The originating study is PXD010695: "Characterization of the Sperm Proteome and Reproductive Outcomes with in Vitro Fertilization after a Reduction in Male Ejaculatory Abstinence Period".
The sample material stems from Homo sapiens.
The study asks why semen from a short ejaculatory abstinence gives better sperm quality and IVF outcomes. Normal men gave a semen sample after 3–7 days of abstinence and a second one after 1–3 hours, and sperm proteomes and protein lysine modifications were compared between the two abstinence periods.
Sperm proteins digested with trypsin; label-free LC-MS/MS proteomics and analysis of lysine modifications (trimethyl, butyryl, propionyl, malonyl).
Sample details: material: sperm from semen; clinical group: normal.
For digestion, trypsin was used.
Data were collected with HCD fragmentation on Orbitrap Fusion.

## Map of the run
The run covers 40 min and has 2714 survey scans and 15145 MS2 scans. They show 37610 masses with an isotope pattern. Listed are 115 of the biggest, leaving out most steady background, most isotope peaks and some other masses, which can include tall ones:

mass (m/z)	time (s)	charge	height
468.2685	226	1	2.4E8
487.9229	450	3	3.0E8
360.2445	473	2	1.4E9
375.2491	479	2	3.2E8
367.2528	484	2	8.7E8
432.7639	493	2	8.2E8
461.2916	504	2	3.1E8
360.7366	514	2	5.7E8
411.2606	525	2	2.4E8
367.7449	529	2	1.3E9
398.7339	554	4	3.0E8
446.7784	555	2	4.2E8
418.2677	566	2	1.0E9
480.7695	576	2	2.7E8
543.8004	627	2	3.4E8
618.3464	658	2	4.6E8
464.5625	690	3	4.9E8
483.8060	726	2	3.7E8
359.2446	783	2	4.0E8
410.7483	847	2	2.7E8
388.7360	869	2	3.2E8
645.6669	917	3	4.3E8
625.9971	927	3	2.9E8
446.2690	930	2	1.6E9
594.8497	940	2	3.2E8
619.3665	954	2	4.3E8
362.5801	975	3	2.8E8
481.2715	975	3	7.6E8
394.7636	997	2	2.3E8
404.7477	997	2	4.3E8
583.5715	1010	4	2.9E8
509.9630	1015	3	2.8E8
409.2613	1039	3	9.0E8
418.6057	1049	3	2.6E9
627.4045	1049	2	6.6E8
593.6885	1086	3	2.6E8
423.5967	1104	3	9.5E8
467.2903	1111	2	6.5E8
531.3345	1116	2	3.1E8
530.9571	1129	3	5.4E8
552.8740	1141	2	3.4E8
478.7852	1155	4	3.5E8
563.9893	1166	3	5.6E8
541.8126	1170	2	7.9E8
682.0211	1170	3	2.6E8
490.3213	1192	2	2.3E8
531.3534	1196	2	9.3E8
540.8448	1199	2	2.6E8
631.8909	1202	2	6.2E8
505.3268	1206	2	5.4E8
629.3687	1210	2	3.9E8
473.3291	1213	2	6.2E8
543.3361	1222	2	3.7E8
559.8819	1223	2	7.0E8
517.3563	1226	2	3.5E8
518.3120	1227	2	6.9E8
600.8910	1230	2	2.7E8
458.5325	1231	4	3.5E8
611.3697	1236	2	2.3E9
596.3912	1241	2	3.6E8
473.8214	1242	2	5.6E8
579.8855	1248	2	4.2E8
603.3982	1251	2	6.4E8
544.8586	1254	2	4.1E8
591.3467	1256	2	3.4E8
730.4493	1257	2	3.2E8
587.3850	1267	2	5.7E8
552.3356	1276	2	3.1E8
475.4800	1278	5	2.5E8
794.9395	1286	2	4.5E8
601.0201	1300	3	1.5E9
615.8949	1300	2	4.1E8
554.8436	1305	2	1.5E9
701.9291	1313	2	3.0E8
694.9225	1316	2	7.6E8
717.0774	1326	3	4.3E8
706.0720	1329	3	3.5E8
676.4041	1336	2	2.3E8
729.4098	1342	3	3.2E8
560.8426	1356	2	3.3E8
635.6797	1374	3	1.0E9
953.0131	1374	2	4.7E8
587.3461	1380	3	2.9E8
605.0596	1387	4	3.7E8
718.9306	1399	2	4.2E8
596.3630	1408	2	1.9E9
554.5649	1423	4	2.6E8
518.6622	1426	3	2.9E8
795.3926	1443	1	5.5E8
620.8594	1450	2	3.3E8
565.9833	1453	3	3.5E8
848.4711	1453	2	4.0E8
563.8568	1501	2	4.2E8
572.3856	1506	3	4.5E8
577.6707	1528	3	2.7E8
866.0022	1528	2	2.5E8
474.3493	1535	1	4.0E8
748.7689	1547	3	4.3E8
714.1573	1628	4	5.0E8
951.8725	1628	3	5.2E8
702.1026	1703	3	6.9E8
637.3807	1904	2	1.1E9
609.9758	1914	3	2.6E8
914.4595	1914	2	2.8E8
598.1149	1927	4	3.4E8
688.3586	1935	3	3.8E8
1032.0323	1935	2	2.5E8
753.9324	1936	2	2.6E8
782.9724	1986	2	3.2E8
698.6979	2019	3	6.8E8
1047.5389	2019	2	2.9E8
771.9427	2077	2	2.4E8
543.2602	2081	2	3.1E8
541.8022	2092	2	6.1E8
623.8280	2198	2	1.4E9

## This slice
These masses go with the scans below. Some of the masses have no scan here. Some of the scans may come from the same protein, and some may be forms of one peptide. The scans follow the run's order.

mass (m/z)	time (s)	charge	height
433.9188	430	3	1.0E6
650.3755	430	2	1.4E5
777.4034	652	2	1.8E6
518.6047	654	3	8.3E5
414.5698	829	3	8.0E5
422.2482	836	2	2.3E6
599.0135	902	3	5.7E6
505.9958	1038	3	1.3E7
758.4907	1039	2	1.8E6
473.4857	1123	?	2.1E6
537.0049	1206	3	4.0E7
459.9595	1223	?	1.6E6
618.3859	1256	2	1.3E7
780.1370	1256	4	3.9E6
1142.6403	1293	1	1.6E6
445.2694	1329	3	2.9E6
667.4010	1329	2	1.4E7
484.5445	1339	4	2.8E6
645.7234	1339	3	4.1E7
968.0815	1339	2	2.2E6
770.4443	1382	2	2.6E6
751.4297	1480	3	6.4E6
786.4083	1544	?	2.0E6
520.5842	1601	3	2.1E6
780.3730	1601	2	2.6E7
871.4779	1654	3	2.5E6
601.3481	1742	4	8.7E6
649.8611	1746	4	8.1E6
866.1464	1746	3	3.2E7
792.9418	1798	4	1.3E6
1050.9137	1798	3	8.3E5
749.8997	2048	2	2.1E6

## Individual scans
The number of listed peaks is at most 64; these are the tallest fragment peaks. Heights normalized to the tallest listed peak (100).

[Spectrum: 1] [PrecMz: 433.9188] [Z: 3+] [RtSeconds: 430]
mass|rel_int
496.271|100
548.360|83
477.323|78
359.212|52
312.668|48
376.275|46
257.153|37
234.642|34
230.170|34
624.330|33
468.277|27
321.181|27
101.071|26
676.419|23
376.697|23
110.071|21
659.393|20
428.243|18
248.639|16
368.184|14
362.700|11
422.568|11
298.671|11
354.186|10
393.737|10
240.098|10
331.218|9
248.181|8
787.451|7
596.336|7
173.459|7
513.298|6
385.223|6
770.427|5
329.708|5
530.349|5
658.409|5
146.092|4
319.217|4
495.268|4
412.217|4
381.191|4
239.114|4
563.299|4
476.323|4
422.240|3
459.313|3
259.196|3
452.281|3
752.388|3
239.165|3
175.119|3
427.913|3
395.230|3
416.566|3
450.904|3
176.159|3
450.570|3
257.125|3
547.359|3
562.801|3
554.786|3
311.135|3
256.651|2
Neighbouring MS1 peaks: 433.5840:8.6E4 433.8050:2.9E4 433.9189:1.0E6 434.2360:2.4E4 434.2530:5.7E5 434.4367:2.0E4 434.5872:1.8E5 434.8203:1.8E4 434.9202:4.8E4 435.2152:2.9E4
Putative peptide: (+229.16)-EHQQATK(+229.16) (prob. 99%)
Protein: Ubiquitin carboxyl-terminal hydrolase 15 (USP15, Q9Y4E8)
Marked peaks: 376.275 [y1+]; 477.323 [y2+]; 239.165 [y2++]; 548.360 [y3+]; 676.419 [y4+]; 359.212 [b1+]; 496.271 [b2+]; 248.639 [b2++]; 624.330 [b3+]; 312.668 [b3++]; 752.388 [b4+]; 376.697 [b4++]; 412.217 [b5++]; 459.313 [y2-H2O+]; 530.349 [y3-H2O+]; 658.409 [y4-H2O+]; 659.393 [y4-NH3+]; 329.708 [y4-H2O++]; 787.451 [y5-NH3+]; 393.737 [y5-H2O++]; 368.184 [b4-NH3++]; 331.218 [a1+]; 468.277 [a2+]; 596.336 [a3+]; 427.913 [prec-H2O+++]; 428.243 [prec-NH3+++]; 257.125 [internal QQ]; 101.071 [Q immonium]; 110.071 [H immonium]; 230.170 [whole tag]

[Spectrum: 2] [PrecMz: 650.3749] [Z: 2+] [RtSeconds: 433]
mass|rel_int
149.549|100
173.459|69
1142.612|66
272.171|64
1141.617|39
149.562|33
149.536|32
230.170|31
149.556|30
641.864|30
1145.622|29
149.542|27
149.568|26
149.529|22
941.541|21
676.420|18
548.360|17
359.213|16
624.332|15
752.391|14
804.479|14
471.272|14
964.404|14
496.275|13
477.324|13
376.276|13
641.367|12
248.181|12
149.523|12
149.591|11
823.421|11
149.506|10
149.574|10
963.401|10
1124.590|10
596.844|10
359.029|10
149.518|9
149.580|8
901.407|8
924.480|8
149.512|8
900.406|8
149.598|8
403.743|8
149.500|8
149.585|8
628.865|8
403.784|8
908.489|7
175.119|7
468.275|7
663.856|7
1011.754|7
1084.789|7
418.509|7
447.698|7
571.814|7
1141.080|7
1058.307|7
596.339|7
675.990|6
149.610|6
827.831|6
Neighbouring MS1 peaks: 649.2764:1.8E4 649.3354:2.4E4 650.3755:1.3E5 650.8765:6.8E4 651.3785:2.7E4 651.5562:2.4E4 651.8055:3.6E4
Same neutral mass as scan 1, at another charge and at about the same time. Shared peaks include that scan's b1+, b2+, b3+, b4+, y1+, y2+, y3+ and y4+.
Putative peptide: (+229.16)-EHQQATK(+229.16) (prob. 99%)
Protein: Ubiquitin carboxyl-terminal hydrolase 15 (USP15, Q9Y4E8)
Marked peaks: 376.276 [y1+]; 477.324 [y2+]; 548.360 [y3+]; 676.420 [y4+]; 804.479 [y5+]; 941.541 [y6+]; 471.272 [y6++]; 359.213 [b1+]; 496.275 [b2+]; 624.332 [b3+]; 752.391 [b4+]; 823.421 [b5+]; 924.480 [b6+]; 468.275 [a2+]; 596.339 [a3+]; 641.367 [prec-H2O++]; 641.864 [prec-NH3++]; 230.170 [whole tag]

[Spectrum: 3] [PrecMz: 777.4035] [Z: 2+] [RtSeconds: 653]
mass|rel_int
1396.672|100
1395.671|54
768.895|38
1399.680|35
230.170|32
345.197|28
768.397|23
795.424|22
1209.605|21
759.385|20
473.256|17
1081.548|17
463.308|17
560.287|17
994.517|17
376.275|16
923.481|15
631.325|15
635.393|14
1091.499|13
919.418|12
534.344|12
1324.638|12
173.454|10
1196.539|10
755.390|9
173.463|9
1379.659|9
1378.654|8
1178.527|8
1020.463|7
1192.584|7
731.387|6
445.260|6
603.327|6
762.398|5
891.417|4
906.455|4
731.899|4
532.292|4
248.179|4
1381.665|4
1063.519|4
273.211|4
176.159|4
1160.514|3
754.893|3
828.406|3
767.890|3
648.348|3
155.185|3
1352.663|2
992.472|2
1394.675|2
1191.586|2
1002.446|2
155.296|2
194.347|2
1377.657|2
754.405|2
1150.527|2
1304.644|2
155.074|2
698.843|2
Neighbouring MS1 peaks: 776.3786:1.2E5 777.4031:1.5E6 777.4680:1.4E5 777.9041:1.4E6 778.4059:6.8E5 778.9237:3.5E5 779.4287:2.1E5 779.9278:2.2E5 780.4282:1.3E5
Putative peptide: (+229.16)-DQSAQC(+57.02)TASK(+229.16) (prob. 99%)
Protein: E3 ubiquitin-protein ligase HUWE1 (HUWE1, Q7Z6Z7)
Marked peaks: 376.275 [y1+]; 463.308 [y2+]; 534.344 [y3+]; 635.393 [y4+]; 795.424 [y5+]; 923.481 [y6+]; 994.517 [y7+]; 1081.548 [y8+]; 1209.605 [y9+]; 345.197 [b1+]; 473.256 [b2+]; 560.287 [b3+]; 631.325 [b4+]; 759.385 [b5+]; 919.418 [b6+]; 1020.463 [b7+]; 1091.499 [b8+]; 1178.527 [b9+]; 906.455 [y6-NH3+]; 1192.584 [y9-NH3+]; 1002.446 [b7-H2O+]; 1160.514 [b9-H2O+]; 445.260 [a2+]; 532.292 [a3+]; 603.327 [a4+]; 731.387 [a5+]; 891.417 [a6+]; 992.472 [a7+]; 768.397 [prec-H2O++]; 768.895 [prec-NH3++]; 230.170 [whole tag]

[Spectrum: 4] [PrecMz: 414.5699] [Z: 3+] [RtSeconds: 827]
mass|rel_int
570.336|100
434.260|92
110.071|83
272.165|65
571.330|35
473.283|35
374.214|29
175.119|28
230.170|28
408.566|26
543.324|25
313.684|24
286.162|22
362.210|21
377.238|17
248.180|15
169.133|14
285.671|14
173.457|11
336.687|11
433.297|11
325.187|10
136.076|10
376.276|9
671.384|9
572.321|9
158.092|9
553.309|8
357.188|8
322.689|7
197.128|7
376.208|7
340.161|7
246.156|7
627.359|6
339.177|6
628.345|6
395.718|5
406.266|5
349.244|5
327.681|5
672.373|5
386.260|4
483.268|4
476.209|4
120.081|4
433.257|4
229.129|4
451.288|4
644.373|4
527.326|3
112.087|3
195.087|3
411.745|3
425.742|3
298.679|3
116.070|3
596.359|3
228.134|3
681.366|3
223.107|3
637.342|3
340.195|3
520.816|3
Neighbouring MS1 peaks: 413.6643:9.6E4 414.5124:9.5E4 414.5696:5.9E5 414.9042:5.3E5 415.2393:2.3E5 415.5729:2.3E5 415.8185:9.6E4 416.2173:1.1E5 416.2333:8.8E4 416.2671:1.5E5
Putative peptide: (+229.16)-FGHTPVQAR (prob. 99%)
Protein: Pantetheine hydrolase VNN2 (VNN2, O95498)
Marked peaks: 175.119 [y1+]; 246.156 [y2+]; 374.214 [y3+]; 473.283 [y4+]; 570.336 [y5+]; 285.671 [y5++]; 671.384 [y6+]; 377.238 [b1+]; 434.260 [b2+]; 286.162 [b3++]; 672.373 [b4+]; 336.687 [b4++]; 158.092 [y1-NH3+]; 229.129 [y2-NH3+]; 357.188 [y3-NH3+]; 395.718 [y7-H2O++]; 553.309 [b3-H2O+]; 327.681 [b4-H2O++]; 376.208 [b5-H2O++]; 425.742 [b6-H2O++]; 349.244 [a1+]; 406.266 [a2+]; 543.324 [a3+]; 644.373 [a4+]; 408.566 [prec-H2O+++]; 169.133 [internal PV-CO]; 195.087 [internal GH]; 197.128 [internal PV]; 228.134 [internal VQ]; 325.187 [internal PVQ]; 110.071 [H immonium]; 112.087 [R-NH3 immonium]; 120.081 [F immonium]; 230.170 [whole tag]

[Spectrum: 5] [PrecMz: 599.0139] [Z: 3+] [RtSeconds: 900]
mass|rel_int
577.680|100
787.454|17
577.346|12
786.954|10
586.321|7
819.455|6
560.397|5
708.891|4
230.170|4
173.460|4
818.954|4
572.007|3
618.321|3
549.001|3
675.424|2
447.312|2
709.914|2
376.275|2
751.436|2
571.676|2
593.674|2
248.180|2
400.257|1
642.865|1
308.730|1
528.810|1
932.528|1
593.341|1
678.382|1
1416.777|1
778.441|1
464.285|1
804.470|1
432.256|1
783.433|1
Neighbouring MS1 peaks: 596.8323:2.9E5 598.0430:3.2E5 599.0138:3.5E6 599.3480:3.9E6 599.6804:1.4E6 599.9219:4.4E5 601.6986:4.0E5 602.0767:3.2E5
Putative peptide: (+229.16)-M(+15.99)K(+229.16)EQEDLAK(+229.16) (prob. 99%)
Protein: ADP-ribosylation factor GTPase-activating protein 3 (ARFGAP3, Q9NP61)
Marked peaks: 376.275 [y1+]; 447.312 [y2+]; 560.397 [y3+]; 675.424 [y4+]; 804.470 [y5+]; 932.528 [y6+]; 709.914 [y8++]; 432.256 [b3++]; 618.321 [b6++]; 577.680 [prec-CH4SO+++]; 593.341 [prec-NH3+++]; 230.170 [whole tag]; 593.674 [prec-NH3+++ isotope]

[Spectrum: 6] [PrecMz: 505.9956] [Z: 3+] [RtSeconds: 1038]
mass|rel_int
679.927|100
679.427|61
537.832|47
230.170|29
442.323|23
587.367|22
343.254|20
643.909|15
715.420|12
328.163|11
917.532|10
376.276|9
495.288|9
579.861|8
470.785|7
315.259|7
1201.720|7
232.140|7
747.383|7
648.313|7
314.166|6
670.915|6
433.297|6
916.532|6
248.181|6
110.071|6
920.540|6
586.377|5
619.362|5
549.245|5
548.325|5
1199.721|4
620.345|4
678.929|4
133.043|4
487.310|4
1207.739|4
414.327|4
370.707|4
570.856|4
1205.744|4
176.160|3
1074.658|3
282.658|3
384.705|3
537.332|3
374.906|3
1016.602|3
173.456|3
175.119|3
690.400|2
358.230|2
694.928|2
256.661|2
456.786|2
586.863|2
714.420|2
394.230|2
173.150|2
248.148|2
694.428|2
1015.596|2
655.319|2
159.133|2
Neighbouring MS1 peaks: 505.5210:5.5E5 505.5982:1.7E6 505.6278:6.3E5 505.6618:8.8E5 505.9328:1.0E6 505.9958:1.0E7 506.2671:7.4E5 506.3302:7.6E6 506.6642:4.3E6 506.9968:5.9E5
Putative peptide: (+229.16)-LVPK(+229.16)DEK(+229.16) (prob. 85%) / none of these (prob. 15%)
Protein: E3 ubiquitin-protein ligase HUWE1 (HUWE1, Q7Z6Z7)
Marked peaks: 376.276 [y1+]; 620.345 [y3+]; 1074.658 [y5+]; 537.832 [y5++]; 587.367 [y6++]; 343.254 [b1+]; 442.323 [b2+]; 570.856 [b6++]; 487.310 [y2-H2O+]; 315.259 [a1+]; 414.327 [a2+]; 230.170 [whole tag]

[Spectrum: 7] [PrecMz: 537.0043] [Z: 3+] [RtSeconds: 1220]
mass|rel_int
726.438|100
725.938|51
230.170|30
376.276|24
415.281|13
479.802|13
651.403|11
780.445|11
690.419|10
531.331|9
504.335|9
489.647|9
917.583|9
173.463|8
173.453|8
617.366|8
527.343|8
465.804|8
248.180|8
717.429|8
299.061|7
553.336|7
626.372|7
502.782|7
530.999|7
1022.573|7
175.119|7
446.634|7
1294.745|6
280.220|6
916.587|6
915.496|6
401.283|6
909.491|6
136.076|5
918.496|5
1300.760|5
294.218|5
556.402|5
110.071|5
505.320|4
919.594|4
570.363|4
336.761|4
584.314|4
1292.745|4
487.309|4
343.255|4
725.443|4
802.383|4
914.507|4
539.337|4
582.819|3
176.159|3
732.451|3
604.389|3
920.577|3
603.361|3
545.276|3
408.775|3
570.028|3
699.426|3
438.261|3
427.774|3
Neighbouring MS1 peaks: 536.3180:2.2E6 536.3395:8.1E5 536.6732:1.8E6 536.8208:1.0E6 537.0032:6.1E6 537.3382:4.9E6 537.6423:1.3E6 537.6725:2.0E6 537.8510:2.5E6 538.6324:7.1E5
Putative peptide: (+229.16)-K(+229.16)LEEFQK(+229.16) (prob. 99%)
Protein: Shootin-1 (SHTN1, A0MZ66)
Marked peaks: 376.276 [y1+]; 504.335 [y2+]; 651.403 [y3+]; 780.445 [y4+]; 909.491 [y5+]; 1022.573 [y6+]; 294.218 [b1++]; 415.281 [b3++]; 479.802 [b4++]; 553.336 [b5++]; 617.366 [b6++]; 487.309 [y2-NH3+]; 502.782 [y6-H2O++]; 530.999 [prec-H2O+++]; 531.331 [prec-NH3+++]; 230.170 [whole tag]

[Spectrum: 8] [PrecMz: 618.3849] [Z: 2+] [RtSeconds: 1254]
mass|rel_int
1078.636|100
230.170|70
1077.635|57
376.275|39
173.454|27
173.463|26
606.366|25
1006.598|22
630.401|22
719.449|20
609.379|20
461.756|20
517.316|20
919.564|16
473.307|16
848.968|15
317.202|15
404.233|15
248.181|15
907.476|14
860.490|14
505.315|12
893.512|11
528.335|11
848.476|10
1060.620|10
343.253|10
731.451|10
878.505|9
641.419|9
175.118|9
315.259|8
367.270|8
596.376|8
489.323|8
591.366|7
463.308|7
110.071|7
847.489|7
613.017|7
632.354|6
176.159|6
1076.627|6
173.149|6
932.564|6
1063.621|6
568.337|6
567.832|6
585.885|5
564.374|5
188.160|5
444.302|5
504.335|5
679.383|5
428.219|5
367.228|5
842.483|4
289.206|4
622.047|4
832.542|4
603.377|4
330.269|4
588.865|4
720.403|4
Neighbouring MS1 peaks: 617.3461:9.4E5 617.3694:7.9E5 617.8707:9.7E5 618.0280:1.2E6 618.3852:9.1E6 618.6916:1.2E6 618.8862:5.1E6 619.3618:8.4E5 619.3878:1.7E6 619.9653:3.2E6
Putative peptide: (+229.16)-SSLLTEK(+229.16) (prob. 99%)
Protein: E3 ubiquitin-protein ligase HUWE1 (HUWE1, Q7Z6Z7)
Marked peaks: 376.275 [y1+]; 505.315 [y2+]; 606.366 [y3+]; 719.449 [y4+]; 919.564 [y6+]; 317.202 [b1+]; 404.233 [b2+]; 517.316 [b3+]; 630.401 [b4+]; 731.451 [b5+]; 860.490 [b6+]; 842.483 [b6-H2O+]; 289.206 [a1+]; 489.323 [a3+]; 609.379 [prec-H2O++]; 230.170 [whole tag]

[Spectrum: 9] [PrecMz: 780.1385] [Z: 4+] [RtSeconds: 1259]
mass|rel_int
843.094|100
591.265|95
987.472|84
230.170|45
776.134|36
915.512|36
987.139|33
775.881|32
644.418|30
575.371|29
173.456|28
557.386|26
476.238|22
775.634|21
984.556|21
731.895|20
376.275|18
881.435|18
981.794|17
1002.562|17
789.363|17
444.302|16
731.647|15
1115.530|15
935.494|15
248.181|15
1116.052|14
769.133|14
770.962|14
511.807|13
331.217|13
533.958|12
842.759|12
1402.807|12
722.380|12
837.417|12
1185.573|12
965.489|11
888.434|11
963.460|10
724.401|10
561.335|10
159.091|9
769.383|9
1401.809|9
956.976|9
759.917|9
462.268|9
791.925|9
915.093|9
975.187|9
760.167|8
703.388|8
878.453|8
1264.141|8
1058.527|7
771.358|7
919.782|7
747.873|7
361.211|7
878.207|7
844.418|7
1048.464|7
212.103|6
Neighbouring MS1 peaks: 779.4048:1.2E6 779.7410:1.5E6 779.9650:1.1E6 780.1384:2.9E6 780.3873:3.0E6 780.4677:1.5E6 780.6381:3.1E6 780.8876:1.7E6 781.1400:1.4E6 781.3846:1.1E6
Putative peptide: (+229.16)-MDDPTVNWSNERYEEC(+57.02)K(+229.16)EK(+229.16) (prob. 99%)
Protein: Eukaryotic peptide chain release factor GTP-binding subunit ERF3A (GSPT1, P15170)
Marked peaks: 376.275 [y1+]; 511.807 [y4++]; 722.380 [y7++]; 533.958 [y8+++]; 965.489 [y11++]; 1058.527 [y12++]; 1264.141 [y16++]; 843.094 [y16+++]; 881.435 [y17+++]; 919.782 [y18+++]; 361.211 [b1+]; 476.238 [b2+]; 591.265 [b3+]; 789.363 [b5+]; 888.434 [b6+]; 1048.464 [b15++]; 791.925 [y8-NH3++]; 956.976 [y11-NH3++]; 771.358 [b5-H2O+]; 775.634 [prec-H2O++++]; 775.881 [prec-NH3++++]; 159.091 [W immonium]; 230.170 [whole tag]; 776.134 [prec-NH3++++ isotope]

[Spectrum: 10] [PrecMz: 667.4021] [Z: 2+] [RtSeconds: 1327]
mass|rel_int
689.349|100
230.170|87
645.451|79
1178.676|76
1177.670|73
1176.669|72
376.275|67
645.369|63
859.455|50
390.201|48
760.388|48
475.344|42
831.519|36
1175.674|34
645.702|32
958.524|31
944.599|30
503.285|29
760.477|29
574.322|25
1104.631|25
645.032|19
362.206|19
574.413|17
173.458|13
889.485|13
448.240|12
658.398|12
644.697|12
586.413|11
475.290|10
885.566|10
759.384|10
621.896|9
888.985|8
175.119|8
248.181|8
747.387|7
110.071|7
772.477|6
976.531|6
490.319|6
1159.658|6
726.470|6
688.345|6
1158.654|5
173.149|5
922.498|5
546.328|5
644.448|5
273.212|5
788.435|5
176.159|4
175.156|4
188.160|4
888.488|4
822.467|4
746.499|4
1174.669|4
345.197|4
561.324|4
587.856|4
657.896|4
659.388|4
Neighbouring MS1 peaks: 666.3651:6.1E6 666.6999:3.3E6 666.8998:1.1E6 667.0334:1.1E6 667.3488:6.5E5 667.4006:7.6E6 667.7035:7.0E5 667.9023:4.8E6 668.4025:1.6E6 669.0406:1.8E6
Putative peptide: (+229.16)-C(+57.02)LADAVVK(+229.16) (prob. 99%)
Protein: MICOS complex subunit MIC10 (MICOS10, Q5TGZ0)
Marked peaks: 376.275 [y1+]; 475.344 [y2+]; 574.413 [y3+]; 645.451 [y4+]; 760.477 [y5+]; 831.519 [y6+]; 944.599 [y7+]; 390.201 [b1+]; 503.285 [b2+]; 574.322 [b3+]; 689.349 [b4+]; 760.388 [b5+]; 859.455 [b6+]; 958.524 [b7+]; 362.206 [a1+]; 475.290 [a2+]; 546.328 [a3+]; 658.398 [prec-H2O++]; 230.170 [whole tag]

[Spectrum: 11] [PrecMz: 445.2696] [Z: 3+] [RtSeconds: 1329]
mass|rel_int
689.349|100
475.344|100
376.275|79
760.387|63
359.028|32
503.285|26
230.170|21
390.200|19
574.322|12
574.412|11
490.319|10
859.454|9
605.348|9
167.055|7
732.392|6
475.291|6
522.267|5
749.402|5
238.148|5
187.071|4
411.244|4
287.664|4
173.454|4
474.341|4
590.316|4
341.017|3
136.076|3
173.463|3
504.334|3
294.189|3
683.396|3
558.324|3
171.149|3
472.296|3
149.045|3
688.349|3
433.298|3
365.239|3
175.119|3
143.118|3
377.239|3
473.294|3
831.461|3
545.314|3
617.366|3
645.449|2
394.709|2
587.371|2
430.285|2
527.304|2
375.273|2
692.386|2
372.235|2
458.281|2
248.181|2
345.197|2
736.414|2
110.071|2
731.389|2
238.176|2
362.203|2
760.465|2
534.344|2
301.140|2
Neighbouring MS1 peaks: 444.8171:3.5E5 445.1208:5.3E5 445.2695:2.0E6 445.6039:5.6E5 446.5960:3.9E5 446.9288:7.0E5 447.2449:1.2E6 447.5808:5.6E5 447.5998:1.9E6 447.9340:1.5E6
The same neutral mass as scan 10, in a different charge state and at about the same time. Recurring here: that scan's b3+, b4+, b5+, b6+, y1+, y2+, y3+ and y4+.
Putative peptide: (+229.16)-C(+57.02)LADAVVK(+229.16) (prob. 99%)
Protein: MICOS complex subunit MIC10 (MICOS10, Q5TGZ0)
Marked peaks: 376.275 [y1+]; 475.344 [y2+]; 238.176 [y2++]; 574.412 [y3+]; 645.449 [y4+]; 390.200 [b1+]; 503.285 [b2+]; 574.322 [b3+]; 689.349 [b4+]; 760.387 [b5+]; 859.454 [b6+]; 362.203 [a1+]; 475.291 [a2+]; 732.392 [a5+]; 831.461 [a6+]; 187.071 [internal AD]; 230.170 [whole tag]

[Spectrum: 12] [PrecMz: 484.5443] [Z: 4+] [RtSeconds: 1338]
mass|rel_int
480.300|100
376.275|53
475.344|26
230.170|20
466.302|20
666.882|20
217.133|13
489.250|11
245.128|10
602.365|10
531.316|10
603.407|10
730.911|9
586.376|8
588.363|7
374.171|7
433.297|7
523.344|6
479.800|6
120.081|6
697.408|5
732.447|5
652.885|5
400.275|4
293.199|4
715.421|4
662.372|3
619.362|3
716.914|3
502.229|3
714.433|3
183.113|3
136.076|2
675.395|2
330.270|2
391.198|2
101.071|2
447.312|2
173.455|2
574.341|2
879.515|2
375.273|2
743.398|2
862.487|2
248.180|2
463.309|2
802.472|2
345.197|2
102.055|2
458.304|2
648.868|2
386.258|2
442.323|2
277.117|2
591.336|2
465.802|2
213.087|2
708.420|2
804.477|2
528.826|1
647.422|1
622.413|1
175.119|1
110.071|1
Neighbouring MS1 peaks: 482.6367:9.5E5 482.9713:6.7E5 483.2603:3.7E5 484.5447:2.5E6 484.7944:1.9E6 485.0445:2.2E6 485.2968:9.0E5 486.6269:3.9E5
Putative peptide: (+229.16)-DSGLK(+229.16)PFEQVK(+229.16) (prob. 99%)
Protein: Long-chain-fatty-acid--CoA ligase 1 (ACSL1, P33121)
Marked peaks: 376.275 [y1+]; 475.344 [y2+]; 603.407 [y3+]; 732.447 [y4+]; 879.515 [y5+]; 345.197 [b1+]; 489.250 [b3+]; 480.300 [b5++]; 528.826 [b6++]; 602.365 [b7++]; 666.882 [b8++]; 730.911 [b9++]; 586.376 [y3-NH3+]; 714.433 [y4-H2O+]; 715.421 [y4-NH3+]; 862.487 [y5-NH3+]; 217.133 [internal PF-CO]; 245.128 [internal PF]; 277.117 [internal FE]; 374.171 [internal PFE]; 502.229 [internal PFEQ]; 101.071 [Q immonium]; 102.055 [E immonium]; 120.081 [F immonium]; 230.170 [whole tag]

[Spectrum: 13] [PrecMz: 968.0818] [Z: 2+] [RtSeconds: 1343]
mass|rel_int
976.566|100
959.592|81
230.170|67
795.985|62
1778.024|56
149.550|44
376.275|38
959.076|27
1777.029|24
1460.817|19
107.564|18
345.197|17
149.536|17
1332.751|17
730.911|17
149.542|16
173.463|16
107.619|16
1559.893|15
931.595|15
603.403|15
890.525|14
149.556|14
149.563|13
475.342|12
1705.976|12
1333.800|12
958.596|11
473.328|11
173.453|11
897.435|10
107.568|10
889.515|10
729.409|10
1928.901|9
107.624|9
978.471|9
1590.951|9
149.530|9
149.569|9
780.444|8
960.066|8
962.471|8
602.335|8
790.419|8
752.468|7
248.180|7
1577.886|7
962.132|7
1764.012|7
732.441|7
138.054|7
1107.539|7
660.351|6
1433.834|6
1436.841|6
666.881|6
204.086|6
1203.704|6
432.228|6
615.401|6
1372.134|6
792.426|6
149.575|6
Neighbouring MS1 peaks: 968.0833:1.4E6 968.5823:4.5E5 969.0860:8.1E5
The same neutral mass as scan 12, in a different charge state and at about the same time. Recurring here: scan 12's b1+, b8++, b9++, y1+, y2+, y3+ and y4+.
Putative peptide: (+229.16)-DSGLK(+229.16)PFEQVK(+229.16) (prob. 99%)
Protein: Long-chain-fatty-acid--CoA ligase 1 (ACSL1, P33121)
Marked peaks: 376.275 [y1+]; 475.342 [y2+]; 603.403 [y3+]; 732.441 [y4+]; 976.566 [y6+]; 752.468 [y9++]; 1590.951 [y10+]; 795.985 [y10++]; 345.197 [b1+]; 432.228 [b2+]; 602.335 [b4+]; 959.592 [b5+]; 1203.704 [b7+]; 1332.751 [b8+]; 666.881 [b8++]; 1460.817 [b9+]; 730.911 [b9++]; 1559.893 [b10+]; 780.444 [b10++]; 931.595 [a5+]; 959.076 [prec-H2O++]; 615.401 [internal SGLK(+229.16)]; 230.170 [whole tag]

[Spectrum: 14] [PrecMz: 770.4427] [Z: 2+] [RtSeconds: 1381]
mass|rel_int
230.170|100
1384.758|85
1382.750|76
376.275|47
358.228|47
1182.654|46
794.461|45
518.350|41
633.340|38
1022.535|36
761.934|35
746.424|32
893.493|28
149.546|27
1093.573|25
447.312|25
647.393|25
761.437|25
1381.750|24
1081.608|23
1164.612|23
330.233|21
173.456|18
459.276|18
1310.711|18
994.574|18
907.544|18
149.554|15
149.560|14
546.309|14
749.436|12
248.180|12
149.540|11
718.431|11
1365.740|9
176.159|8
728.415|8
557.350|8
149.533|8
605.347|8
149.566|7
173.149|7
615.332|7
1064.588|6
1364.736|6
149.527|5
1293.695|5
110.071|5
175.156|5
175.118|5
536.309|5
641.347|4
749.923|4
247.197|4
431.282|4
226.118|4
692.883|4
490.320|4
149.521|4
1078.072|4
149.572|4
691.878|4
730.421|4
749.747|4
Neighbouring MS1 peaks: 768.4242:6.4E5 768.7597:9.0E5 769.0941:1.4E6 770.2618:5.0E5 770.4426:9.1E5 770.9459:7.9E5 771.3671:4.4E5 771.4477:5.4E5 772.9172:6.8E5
Putative peptide: (+229.16)-QTSSIFEAAK(+229.16) (prob. 99%)
Protein: Patatin-like phospholipase domain-containing protein 6 (PNPLA6, Q8IY17)
Marked peaks: 376.275 [y1+]; 447.312 [y2+]; 518.350 [y3+]; 647.393 [y4+]; 794.461 [y5+]; 907.544 [y6+]; 994.574 [y7+]; 1081.608 [y8+]; 1182.654 [y9+]; 358.228 [b1+]; 459.276 [b2+]; 546.309 [b3+]; 633.340 [b4+]; 746.424 [b5+]; 893.493 [b6+]; 1022.535 [b7+]; 1093.573 [b8+]; 1164.612 [b9+]; 1064.588 [y8-NH3+]; 615.332 [b4-H2O+]; 728.415 [b5-H2O+]; 330.233 [a1+]; 431.282 [a2+]; 605.347 [a4+]; 718.431 [a5+]; 761.437 [prec-H2O++]; 761.934 [prec-NH3++]; 230.170 [whole tag]

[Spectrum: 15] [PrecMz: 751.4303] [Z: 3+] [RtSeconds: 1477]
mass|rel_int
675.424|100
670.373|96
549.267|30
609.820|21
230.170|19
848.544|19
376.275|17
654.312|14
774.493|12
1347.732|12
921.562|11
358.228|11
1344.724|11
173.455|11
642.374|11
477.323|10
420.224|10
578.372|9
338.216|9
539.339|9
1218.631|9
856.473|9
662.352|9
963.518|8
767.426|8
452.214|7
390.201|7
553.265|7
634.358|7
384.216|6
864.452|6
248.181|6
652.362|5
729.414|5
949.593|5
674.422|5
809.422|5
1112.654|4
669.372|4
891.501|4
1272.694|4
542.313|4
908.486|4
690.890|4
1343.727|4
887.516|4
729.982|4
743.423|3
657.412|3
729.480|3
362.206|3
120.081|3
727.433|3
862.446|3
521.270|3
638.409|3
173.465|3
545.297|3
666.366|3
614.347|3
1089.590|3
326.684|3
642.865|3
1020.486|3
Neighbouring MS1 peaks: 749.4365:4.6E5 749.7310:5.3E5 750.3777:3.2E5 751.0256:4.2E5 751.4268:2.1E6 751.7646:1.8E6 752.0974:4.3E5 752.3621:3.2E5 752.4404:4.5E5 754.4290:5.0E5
Putative peptide: (+229.16)-QPSQPPPQEIFVPTTK(+229.16) (prob. 99%)
Protein: Small proline-rich protein 3 (SPRR3, Q9UBC9)
Marked peaks: 376.275 [y1+]; 477.323 [y2+]; 578.372 [y3+]; 675.424 [y4+]; 338.216 [y4++]; 774.493 [y5+]; 921.562 [y6+]; 743.423 [y11++]; 358.228 [b1+]; 542.313 [b3+]; 670.373 [b4+]; 767.426 [b5+]; 1089.590 [b8+]; 1218.631 [b9+]; 657.412 [y4-H2O+]; 652.362 [b4-H2O+]; 642.374 [a4+]; 390.201 [internal EIF]; 420.224 [internal QPPP]; 452.214 [internal PPQE]; 549.267 [internal PPPQE]; 662.352 [internal PPPQEI]; 120.081 [F immonium]; 230.170 [whole tag]

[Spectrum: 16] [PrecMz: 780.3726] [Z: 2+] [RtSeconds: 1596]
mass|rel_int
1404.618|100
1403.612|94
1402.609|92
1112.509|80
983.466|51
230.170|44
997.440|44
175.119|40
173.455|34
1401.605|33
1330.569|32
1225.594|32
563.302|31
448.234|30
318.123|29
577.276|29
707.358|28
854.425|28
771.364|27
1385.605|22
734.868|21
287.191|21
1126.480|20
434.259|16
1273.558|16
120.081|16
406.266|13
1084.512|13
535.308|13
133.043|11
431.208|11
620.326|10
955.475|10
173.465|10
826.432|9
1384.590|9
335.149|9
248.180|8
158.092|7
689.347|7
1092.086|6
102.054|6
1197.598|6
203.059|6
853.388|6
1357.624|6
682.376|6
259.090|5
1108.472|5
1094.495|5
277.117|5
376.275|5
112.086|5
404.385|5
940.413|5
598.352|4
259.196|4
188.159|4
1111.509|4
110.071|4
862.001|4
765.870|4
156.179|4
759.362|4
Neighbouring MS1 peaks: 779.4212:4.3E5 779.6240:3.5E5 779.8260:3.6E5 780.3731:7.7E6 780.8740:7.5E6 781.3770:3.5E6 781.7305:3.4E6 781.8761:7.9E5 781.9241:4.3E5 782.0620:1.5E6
Putative peptide: (+229.16)-GFEGSFEELC(+57.02)R (prob. 99%)
Protein: Long-chain-fatty-acid--CoA ligase 1 (ACSL1, P33121)
Marked peaks: 175.119 [y1+]; 335.149 [y2+]; 448.234 [y3+]; 577.276 [y4+]; 853.388 [y6+]; 940.413 [y7+]; 997.440 [y8+]; 1126.480 [y9+]; 1273.558 [y10+]; 287.191 [b1+]; 434.259 [b2+]; 563.302 [b3+]; 620.326 [b4+]; 707.358 [b5+]; 854.425 [b6+]; 983.466 [b7+]; 1112.509 [b8+]; 1225.594 [b9+]; 158.092 [y1-NH3+]; 318.123 [y2-NH3+]; 431.208 [y3-NH3+]; 1108.472 [y9-H2O+]; 689.347 [b5-H2O+]; 1094.495 [b8-H2O+]; 259.196 [a1+]; 406.266 [a2+]; 535.308 [a3+]; 826.432 [a6+]; 955.475 [a7+]; 1084.512 [a8+]; 1197.598 [a9+]; 771.364 [prec-H2O++]; 259.090 [internal EE]; 277.117 [internal FE]; 102.054 [E immonium]; 112.086 [R-NH3 immonium]; 120.081 [F immonium]; 133.043 [C(cam) immonium]; 230.170 [whole tag]

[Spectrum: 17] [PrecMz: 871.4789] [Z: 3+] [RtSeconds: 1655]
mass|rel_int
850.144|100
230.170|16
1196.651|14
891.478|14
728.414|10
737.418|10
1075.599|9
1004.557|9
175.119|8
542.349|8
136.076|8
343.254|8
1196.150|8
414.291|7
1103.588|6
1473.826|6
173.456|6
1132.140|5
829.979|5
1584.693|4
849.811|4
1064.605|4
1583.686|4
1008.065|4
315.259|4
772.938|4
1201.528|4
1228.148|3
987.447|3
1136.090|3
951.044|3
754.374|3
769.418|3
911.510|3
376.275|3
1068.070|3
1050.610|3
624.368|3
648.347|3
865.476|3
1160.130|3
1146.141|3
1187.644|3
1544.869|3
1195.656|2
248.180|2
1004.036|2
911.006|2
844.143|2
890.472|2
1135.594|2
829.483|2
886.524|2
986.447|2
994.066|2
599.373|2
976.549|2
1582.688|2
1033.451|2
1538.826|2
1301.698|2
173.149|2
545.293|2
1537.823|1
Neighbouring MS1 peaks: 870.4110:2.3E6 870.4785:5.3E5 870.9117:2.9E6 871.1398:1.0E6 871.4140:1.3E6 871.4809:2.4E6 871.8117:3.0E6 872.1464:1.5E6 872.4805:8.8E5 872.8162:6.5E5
Putative peptide: (+229.16)-LAQGEYIAPEK(+229.16)IENIYM(+15.99)R (prob. 99%)
Protein: Long-chain-fatty-acid--CoA ligase 1 (ACSL1, P33121)
Marked peaks: 175.119 [y1+]; 1537.823 [y10+]; 769.418 [y10++]; 1135.594 [y17++]; 343.254 [b1+]; 414.291 [b2+]; 542.349 [b3+]; 599.373 [b4+]; 728.414 [b5+]; 891.478 [b6+]; 1004.557 [b7+]; 1075.599 [b8+]; 1301.698 [b10+]; 829.979 [b11++]; 886.524 [b12++]; 951.044 [b13++]; 1008.065 [b14++]; 1064.605 [b15++]; 1146.141 [b16++]; 648.347 [y5-CH4SO+]; 890.472 [y7-CH4SO+]; 1473.826 [y10-CH4SO+]; 737.418 [y10-CH4SO++]; 1544.869 [y11-CH4SO+]; 1103.588 [y17-CH4SO++]; 315.259 [a1+]; 850.144 [prec-CH4SO+++]; 865.476 [prec-H2O+++]; 136.076 [Y immonium]; 230.170 [whole tag]; 1136.090 [y17++ isotope]; 1538.826 [y10+ isotope]

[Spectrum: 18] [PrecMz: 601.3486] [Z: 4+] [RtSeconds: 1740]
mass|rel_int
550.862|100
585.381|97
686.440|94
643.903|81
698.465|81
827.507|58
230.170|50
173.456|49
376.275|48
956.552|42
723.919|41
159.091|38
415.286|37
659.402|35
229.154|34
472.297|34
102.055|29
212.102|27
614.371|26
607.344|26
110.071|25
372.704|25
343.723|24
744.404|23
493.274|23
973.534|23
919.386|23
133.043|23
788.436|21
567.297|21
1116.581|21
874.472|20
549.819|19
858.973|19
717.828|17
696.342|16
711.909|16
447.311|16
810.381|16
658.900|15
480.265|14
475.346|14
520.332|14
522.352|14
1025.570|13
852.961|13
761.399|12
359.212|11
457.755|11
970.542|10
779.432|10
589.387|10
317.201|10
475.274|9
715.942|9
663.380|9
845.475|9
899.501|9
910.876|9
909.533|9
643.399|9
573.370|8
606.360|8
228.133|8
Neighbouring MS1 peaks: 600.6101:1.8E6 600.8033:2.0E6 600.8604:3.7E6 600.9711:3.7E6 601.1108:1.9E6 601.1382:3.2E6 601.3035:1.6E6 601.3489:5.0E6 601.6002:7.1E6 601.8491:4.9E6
Putative peptide: (+229.16)-ELLLEEC(+57.02)WGK(+229.16)PNVK(+229.16) (prob. 99%)
Protein: Protein WFDC11 (WFDC11, Q8NEX6)
Marked peaks: 376.275 [y1+]; 475.346 [y2+]; 589.387 [y3+]; 686.440 [y4+]; 343.723 [y4++]; 522.352 [y5++]; 550.862 [y6++]; 643.903 [y7++]; 723.919 [y8++]; 788.436 [y9++]; 852.961 [y10++]; 359.212 [b1+]; 472.297 [b2+]; 585.381 [b3+]; 698.465 [b4+]; 827.507 [b5+]; 956.552 [b6+]; 1116.581 [b7+]; 858.973 [b10++]; 779.432 [y9-H2O++]; 212.102 [internal PN]; 415.286 [internal GK(+229.16)]; 761.399 [internal C(+57.02)WGK(+229.16)]; 102.055 [E immonium]; 133.043 [C(cam) immonium]; 159.091 [W immonium]; 230.170 [whole tag]

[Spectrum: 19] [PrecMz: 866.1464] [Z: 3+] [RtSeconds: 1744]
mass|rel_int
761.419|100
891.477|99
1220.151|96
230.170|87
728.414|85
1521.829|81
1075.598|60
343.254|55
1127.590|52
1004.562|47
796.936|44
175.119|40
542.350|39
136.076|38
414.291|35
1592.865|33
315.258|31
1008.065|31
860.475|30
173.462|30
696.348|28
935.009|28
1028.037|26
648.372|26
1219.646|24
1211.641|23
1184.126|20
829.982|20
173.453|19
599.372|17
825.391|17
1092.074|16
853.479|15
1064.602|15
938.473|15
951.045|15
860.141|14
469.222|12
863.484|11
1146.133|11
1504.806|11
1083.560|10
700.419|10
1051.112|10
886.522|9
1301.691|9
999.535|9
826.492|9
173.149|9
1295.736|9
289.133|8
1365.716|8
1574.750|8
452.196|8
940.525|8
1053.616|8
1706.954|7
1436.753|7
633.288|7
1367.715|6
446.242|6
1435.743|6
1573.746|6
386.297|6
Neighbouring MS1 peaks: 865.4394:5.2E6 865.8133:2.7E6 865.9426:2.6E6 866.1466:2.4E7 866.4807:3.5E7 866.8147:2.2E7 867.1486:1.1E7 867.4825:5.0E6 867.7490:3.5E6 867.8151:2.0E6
Against scan 17, this peptide measures about 16.00 Da lighter. Recurring here: that scan's b10+, b11++, b12++, b13++, b14++, b15++, b16++ and y1+. Moved by the same mass, divided by the ion's charge: that scan's y10+ to 1521.829, y10++ to 761.419, y17++ to 1127.590.
Putative peptide: (+229.16)-LAQGEYIAPEK(+229.16)IENIYMR (prob. 99%)
Protein: Long-chain-fatty-acid--CoA ligase 1 (ACSL1, P33121)
Marked peaks: 175.119 [y1+]; 469.222 [y3+]; 696.348 [y5+]; 825.391 [y6+]; 938.473 [y7+]; 1295.736 [y8+]; 648.372 [y8++]; 1521.829 [y10+]; 761.419 [y10++]; 1592.865 [y11+]; 796.936 [y11++]; 853.479 [y12++]; 935.009 [y13++]; 999.535 [y14++]; 1028.037 [y15++]; 1092.074 [y16++]; 1127.590 [y17++]; 343.254 [b1+]; 414.291 [b2+]; 542.350 [b3+]; 599.372 [b4+]; 728.414 [b5+]; 891.477 [b6+]; 1004.562 [b7+]; 1075.598 [b8+]; 1301.691 [b10+]; 829.982 [b11++]; 886.522 [b12++]; 951.045 [b13++]; 1008.065 [b14++]; 1064.602 [b15++]; 1146.133 [b16++]; 289.133 [y2-NH3+]; 452.196 [y3-NH3+]; 1504.806 [y10-NH3+]; 1083.560 [y16-NH3++]; 315.258 [a1+]; 386.297 [a2+]; 700.419 [a5+]; 863.484 [a6+]; 860.141 [prec-H2O+++]; 860.475 [prec-NH3+++]; 826.492 [internal PEK(+229.16)IE]; 940.525 [internal PEK(+229.16)IEN]; 136.076 [Y immonium]; 230.170 [whole tag]

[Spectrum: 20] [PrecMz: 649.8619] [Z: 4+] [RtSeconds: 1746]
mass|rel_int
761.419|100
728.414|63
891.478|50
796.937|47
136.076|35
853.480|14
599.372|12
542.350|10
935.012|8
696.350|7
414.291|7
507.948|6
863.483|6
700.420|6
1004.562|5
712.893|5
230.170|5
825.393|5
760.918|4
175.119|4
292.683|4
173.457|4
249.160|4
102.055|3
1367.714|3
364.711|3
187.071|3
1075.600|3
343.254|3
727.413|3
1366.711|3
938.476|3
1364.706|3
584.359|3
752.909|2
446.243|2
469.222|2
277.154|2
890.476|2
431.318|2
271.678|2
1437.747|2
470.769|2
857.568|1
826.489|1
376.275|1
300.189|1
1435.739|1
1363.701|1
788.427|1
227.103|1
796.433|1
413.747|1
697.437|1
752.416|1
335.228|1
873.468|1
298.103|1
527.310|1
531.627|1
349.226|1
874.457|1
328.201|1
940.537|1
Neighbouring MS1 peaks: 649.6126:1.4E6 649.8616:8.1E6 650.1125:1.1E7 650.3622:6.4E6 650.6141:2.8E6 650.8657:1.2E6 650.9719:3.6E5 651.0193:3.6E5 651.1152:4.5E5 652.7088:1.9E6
The same neutral mass as scan 19, in a different charge state and at about the same time. Recurring here: that scan's y3+, y5+, y6+, y7+, y10++, y11++, y12++ and y13++.
Putative peptide: (+229.16)-LAQGEYIAPEK(+229.16)IENIYMR (prob. 99%)
Protein: Long-chain-fatty-acid--CoA ligase 1 (ACSL1, P33121)
Marked peaks: 175.119 [y1+]; 469.222 [y3+]; 696.350 [y5+]; 825.393 [y6+]; 938.476 [y7+]; 712.893 [y9++]; 761.419 [y10++]; 507.948 [y10+++]; 796.937 [y11++]; 531.627 [y11+++]; 853.480 [y12++]; 935.012 [y13++]; 343.254 [b1+]; 414.291 [b2+]; 542.350 [b3+]; 599.372 [b4+]; 728.414 [b5+]; 891.478 [b6+]; 1004.562 [b7+]; 1075.600 [b8+]; 752.416 [y10-H2O++]; 752.909 [y10-NH3++]; 788.427 [y11-NH3++]; 873.468 [b6-H2O+]; 874.457 [b6-NH3+]; 700.420 [a5+]; 863.483 [a6+]; 187.071 [internal GE]; 227.103 [internal PE]; 249.160 [internal YI-CO]; 277.154 [internal YI]; 584.359 [internal PEK(+229.16)]; 826.489 [internal PEK(+229.16)IE]; 940.537 [internal PEK(+229.16)IEN]; 102.055 [E immonium]; 136.076 [Y immonium]; 230.170 [whole tag]

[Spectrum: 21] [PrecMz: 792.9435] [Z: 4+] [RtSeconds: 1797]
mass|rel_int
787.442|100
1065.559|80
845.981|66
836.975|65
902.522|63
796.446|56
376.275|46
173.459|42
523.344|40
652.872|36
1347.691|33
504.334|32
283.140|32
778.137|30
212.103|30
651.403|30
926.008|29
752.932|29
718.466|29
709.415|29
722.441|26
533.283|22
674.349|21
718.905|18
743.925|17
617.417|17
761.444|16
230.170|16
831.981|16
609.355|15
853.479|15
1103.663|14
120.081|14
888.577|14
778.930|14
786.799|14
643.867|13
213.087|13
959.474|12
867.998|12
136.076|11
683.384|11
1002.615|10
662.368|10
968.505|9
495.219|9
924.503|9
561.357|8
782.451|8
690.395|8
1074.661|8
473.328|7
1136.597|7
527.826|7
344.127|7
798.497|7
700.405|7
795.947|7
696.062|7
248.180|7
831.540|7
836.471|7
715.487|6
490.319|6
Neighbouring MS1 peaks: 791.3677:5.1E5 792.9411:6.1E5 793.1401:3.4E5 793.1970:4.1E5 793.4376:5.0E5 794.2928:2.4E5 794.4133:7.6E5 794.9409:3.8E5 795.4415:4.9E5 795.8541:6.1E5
Putative peptide: (+229.16)-K(+229.16)QPAGNYSLSSVLP(+15.99)NAPDMAQFK(+229.16) as its M+2 isotope (prob. 90%)
Protein: ADP-ribosylation factor GTPase-activating protein 3 (ARFGAP3, Q9NP61)
Marked peaks: 376.275 [y1+]; 523.344 [y2+]; 651.403 [y3+]; 722.441 [y4+]; 853.479 [y5+]; 968.505 [y6+]; 1065.559 [y7+]; 533.283 [y7++]; 1136.597 [y8+]; 715.487 [b2+]; 527.826 [b6++]; 609.355 [b7++]; 652.872 [b8++]; 709.415 [b9++]; 752.932 [b10++]; 796.446 [b11++]; 845.981 [b12++]; 902.522 [b13++]; 643.867 [b8-H2O++]; 700.405 [b9-H2O++]; 743.925 [b10-H2O++]; 787.442 [b11-H2O++]; 836.975 [b12-H2O++]; 213.087 [internal PD]; 283.140 [internal NAP]; 344.127 [internal PDM]; 120.081 [F immonium]; 136.076 [Y immonium]; 230.170 [whole tag]

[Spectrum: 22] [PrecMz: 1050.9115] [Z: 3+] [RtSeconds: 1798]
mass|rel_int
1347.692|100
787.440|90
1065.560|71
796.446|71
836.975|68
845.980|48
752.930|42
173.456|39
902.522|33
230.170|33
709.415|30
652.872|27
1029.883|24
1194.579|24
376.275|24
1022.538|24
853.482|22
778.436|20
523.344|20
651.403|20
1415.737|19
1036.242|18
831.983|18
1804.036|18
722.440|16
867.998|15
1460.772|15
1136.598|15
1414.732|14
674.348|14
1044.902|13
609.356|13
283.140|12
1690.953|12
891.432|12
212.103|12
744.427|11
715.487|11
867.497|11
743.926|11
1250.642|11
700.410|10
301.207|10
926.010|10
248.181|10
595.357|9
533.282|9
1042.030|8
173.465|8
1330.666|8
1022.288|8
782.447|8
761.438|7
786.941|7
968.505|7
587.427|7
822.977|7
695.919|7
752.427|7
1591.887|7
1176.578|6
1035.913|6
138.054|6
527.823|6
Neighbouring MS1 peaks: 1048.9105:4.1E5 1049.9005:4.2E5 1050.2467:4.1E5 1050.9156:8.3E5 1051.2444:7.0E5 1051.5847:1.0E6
Putative peptide: (+229.16)-K(+229.16)QPAGNYSLSSVLPNAPDMAQFK(+229.16) (prob. 99%)
Protein: ADP-ribosylation factor GTPase-activating protein 3 (ARFGAP3, Q9NP61)
Marked peaks: 376.275 [y1+]; 523.344 [y2+]; 651.403 [y3+]; 722.440 [y4+]; 853.482 [y5+]; 968.505 [y6+]; 1065.560 [y7+]; 533.282 [y7++]; 1136.598 [y8+]; 1250.642 [y9+]; 1347.692 [y10+]; 674.348 [y10++]; 1460.772 [y11+]; 587.427 [b1+]; 715.487 [b2+]; 527.823 [b6++]; 609.356 [b7++]; 652.872 [b8++]; 709.415 [b9++]; 752.930 [b10++]; 1591.887 [b11+]; 796.446 [b11++]; 1690.953 [b12+]; 845.980 [b12++]; 1804.036 [b13+]; 902.522 [b13++]; 1330.666 [y10-NH3+]; 700.410 [b9-H2O++]; 743.926 [b10-H2O++]; 787.440 [b11-H2O++]; 836.975 [b12-H2O++]; 1044.902 [prec-H2O+++]; 212.103 [internal PN]; 283.140 [internal PNA]; 230.170 [whole tag]; 744.427 [b10-H2O++ isotope]

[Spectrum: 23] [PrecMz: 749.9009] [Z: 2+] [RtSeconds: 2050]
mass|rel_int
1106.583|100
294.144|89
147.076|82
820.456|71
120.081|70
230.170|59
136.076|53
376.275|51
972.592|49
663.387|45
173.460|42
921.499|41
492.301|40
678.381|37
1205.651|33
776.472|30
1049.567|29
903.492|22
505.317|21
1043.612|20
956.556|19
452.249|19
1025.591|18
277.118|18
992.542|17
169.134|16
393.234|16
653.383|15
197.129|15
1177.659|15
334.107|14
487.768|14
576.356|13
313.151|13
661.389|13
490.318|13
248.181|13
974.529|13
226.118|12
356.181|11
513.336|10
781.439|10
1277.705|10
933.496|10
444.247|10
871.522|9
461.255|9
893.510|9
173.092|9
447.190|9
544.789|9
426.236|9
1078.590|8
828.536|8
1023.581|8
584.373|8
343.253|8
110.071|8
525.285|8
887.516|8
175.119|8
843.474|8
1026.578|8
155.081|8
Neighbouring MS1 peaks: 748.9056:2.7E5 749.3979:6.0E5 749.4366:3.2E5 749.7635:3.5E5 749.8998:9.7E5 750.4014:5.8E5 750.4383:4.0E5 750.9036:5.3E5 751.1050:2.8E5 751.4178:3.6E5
Putative peptide: (+229.16)-YVWAATAGGVFQ (prob. 99%)
Protein: Profilin-2 (PFN2, P35080)
Marked peaks: 147.076 [y1+]; 294.144 [y2+]; 393.234 [b1+]; 492.301 [b2+]; 678.381 [b3+]; 820.456 [b5+]; 921.499 [b6+]; 992.542 [b7+]; 1049.567 [b8+]; 1106.583 [b9+]; 1205.651 [b10+]; 277.118 [y2-NH3+]; 903.492 [b6-H2O+]; 974.529 [b7-H2O+]; 893.510 [a6+]; 1078.590 [a9+]; 1177.659 [a10+]; 155.081 [internal AT-H2O]; 173.092 [internal AT]; 120.081 [F immonium]; 136.076 [Y immonium]; 230.170 [whole tag]

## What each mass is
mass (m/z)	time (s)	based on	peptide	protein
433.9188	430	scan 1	(+229.16)-EHQQATK(+229.16)	USP15
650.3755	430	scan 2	(+229.16)-EHQQATK(+229.16)	USP15
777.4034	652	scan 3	(+229.16)-DQSAQC(+57.02)TASK(+229.16)	HUWE1
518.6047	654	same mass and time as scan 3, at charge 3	(+229.16)-DQSAQC(+57.02)TASK(+229.16)	HUWE1
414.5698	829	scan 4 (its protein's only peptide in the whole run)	(+229.16)-FGHTPVQAR	VNN2 (rests on one peptide)
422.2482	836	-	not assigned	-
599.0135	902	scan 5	(+229.16)-M(+15.99)K(+229.16)EQEDLAK(+229.16)	ARFGAP3
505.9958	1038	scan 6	(+229.16)-LVPK(+229.16)DEK(+229.16)	HUWE1
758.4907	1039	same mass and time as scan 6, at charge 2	(+229.16)-LVPK(+229.16)DEK(+229.16)	HUWE1
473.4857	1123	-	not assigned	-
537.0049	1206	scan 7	(+229.16)-K(+229.16)LEEFQK(+229.16)	SHTN1
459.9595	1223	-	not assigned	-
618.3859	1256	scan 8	(+229.16)-SSLLTEK(+229.16)	HUWE1
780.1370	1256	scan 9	(+229.16)-MDDPTVNWSNERYEEC(+57.02)K(+229.16)EK(+229.16)	GSPT1
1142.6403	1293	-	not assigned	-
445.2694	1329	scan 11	(+229.16)-C(+57.02)LADAVVK(+229.16)	MICOS10
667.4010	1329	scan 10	(+229.16)-C(+57.02)LADAVVK(+229.16)	MICOS10
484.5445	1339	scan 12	(+229.16)-DSGLK(+229.16)PFEQVK(+229.16)	ACSL1
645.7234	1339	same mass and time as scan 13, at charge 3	(+229.16)-DSGLK(+229.16)PFEQVK(+229.16)	ACSL1
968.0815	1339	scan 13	(+229.16)-DSGLK(+229.16)PFEQVK(+229.16)	ACSL1
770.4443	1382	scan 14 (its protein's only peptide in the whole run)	(+229.16)-QTSSIFEAAK(+229.16)	PNPLA6 (rests on one peptide)
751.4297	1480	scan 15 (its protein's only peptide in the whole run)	(+229.16)-QPSQPPPQEIFVPTTK(+229.16)	SPRR3 (rests on one peptide)
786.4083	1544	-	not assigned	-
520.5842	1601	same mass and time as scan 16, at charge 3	(+229.16)-GFEGSFEELC(+57.02)R	ACSL1
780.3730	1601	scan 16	(+229.16)-GFEGSFEELC(+57.02)R	ACSL1
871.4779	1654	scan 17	(+229.16)-LAQGEYIAPEK(+229.16)IENIYM(+15.99)R	ACSL1
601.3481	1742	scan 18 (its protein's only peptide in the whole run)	(+229.16)-ELLLEEC(+57.02)WGK(+229.16)PNVK(+229.16)	WFDC11 (rests on one peptide)
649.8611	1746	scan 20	(+229.16)-LAQGEYIAPEK(+229.16)IENIYMR	ACSL1
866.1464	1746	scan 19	(+229.16)-LAQGEYIAPEK(+229.16)IENIYMR	ACSL1
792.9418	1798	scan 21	(+229.16)-K(+229.16)QPAGNYSLSSVLP(+15.99)NAPDMAQFK(+229.16) as its M+2 isotope	ARFGAP3
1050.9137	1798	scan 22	(+229.16)-K(+229.16)QPAGNYSLSSVLPNAPDMAQFK(+229.16)	ARFGAP3
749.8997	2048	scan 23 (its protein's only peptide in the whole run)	(+229.16)-YVWAATAGGVFQ	PFN2 (rests on one peptide)

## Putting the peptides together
- Scans 3, 6 and 8: 3 peptides of E3 ubiquitin-protein ligase HUWE1 (HUWE1, Q7Z6Z7). These scans cover residues 974-980, 2716-2725 and 3446-3452 of its 4374 residues.
- Scans 5, 21 and 22: 2 peptides of ADP-ribosylation factor GTPase-activating protein 3 (ARFGAP3, Q9NP61). These scans cover residues 255-263 and 467-489 of its 516 residues.
- Scans 12, 13, 16, 17, 19 and 20: 3 peptides of Long-chain-fatty-acid--CoA ligase 1 (ACSL1, P33121). These scans cover residues 562-579, 616-626 and 644-654 of its 698 residues.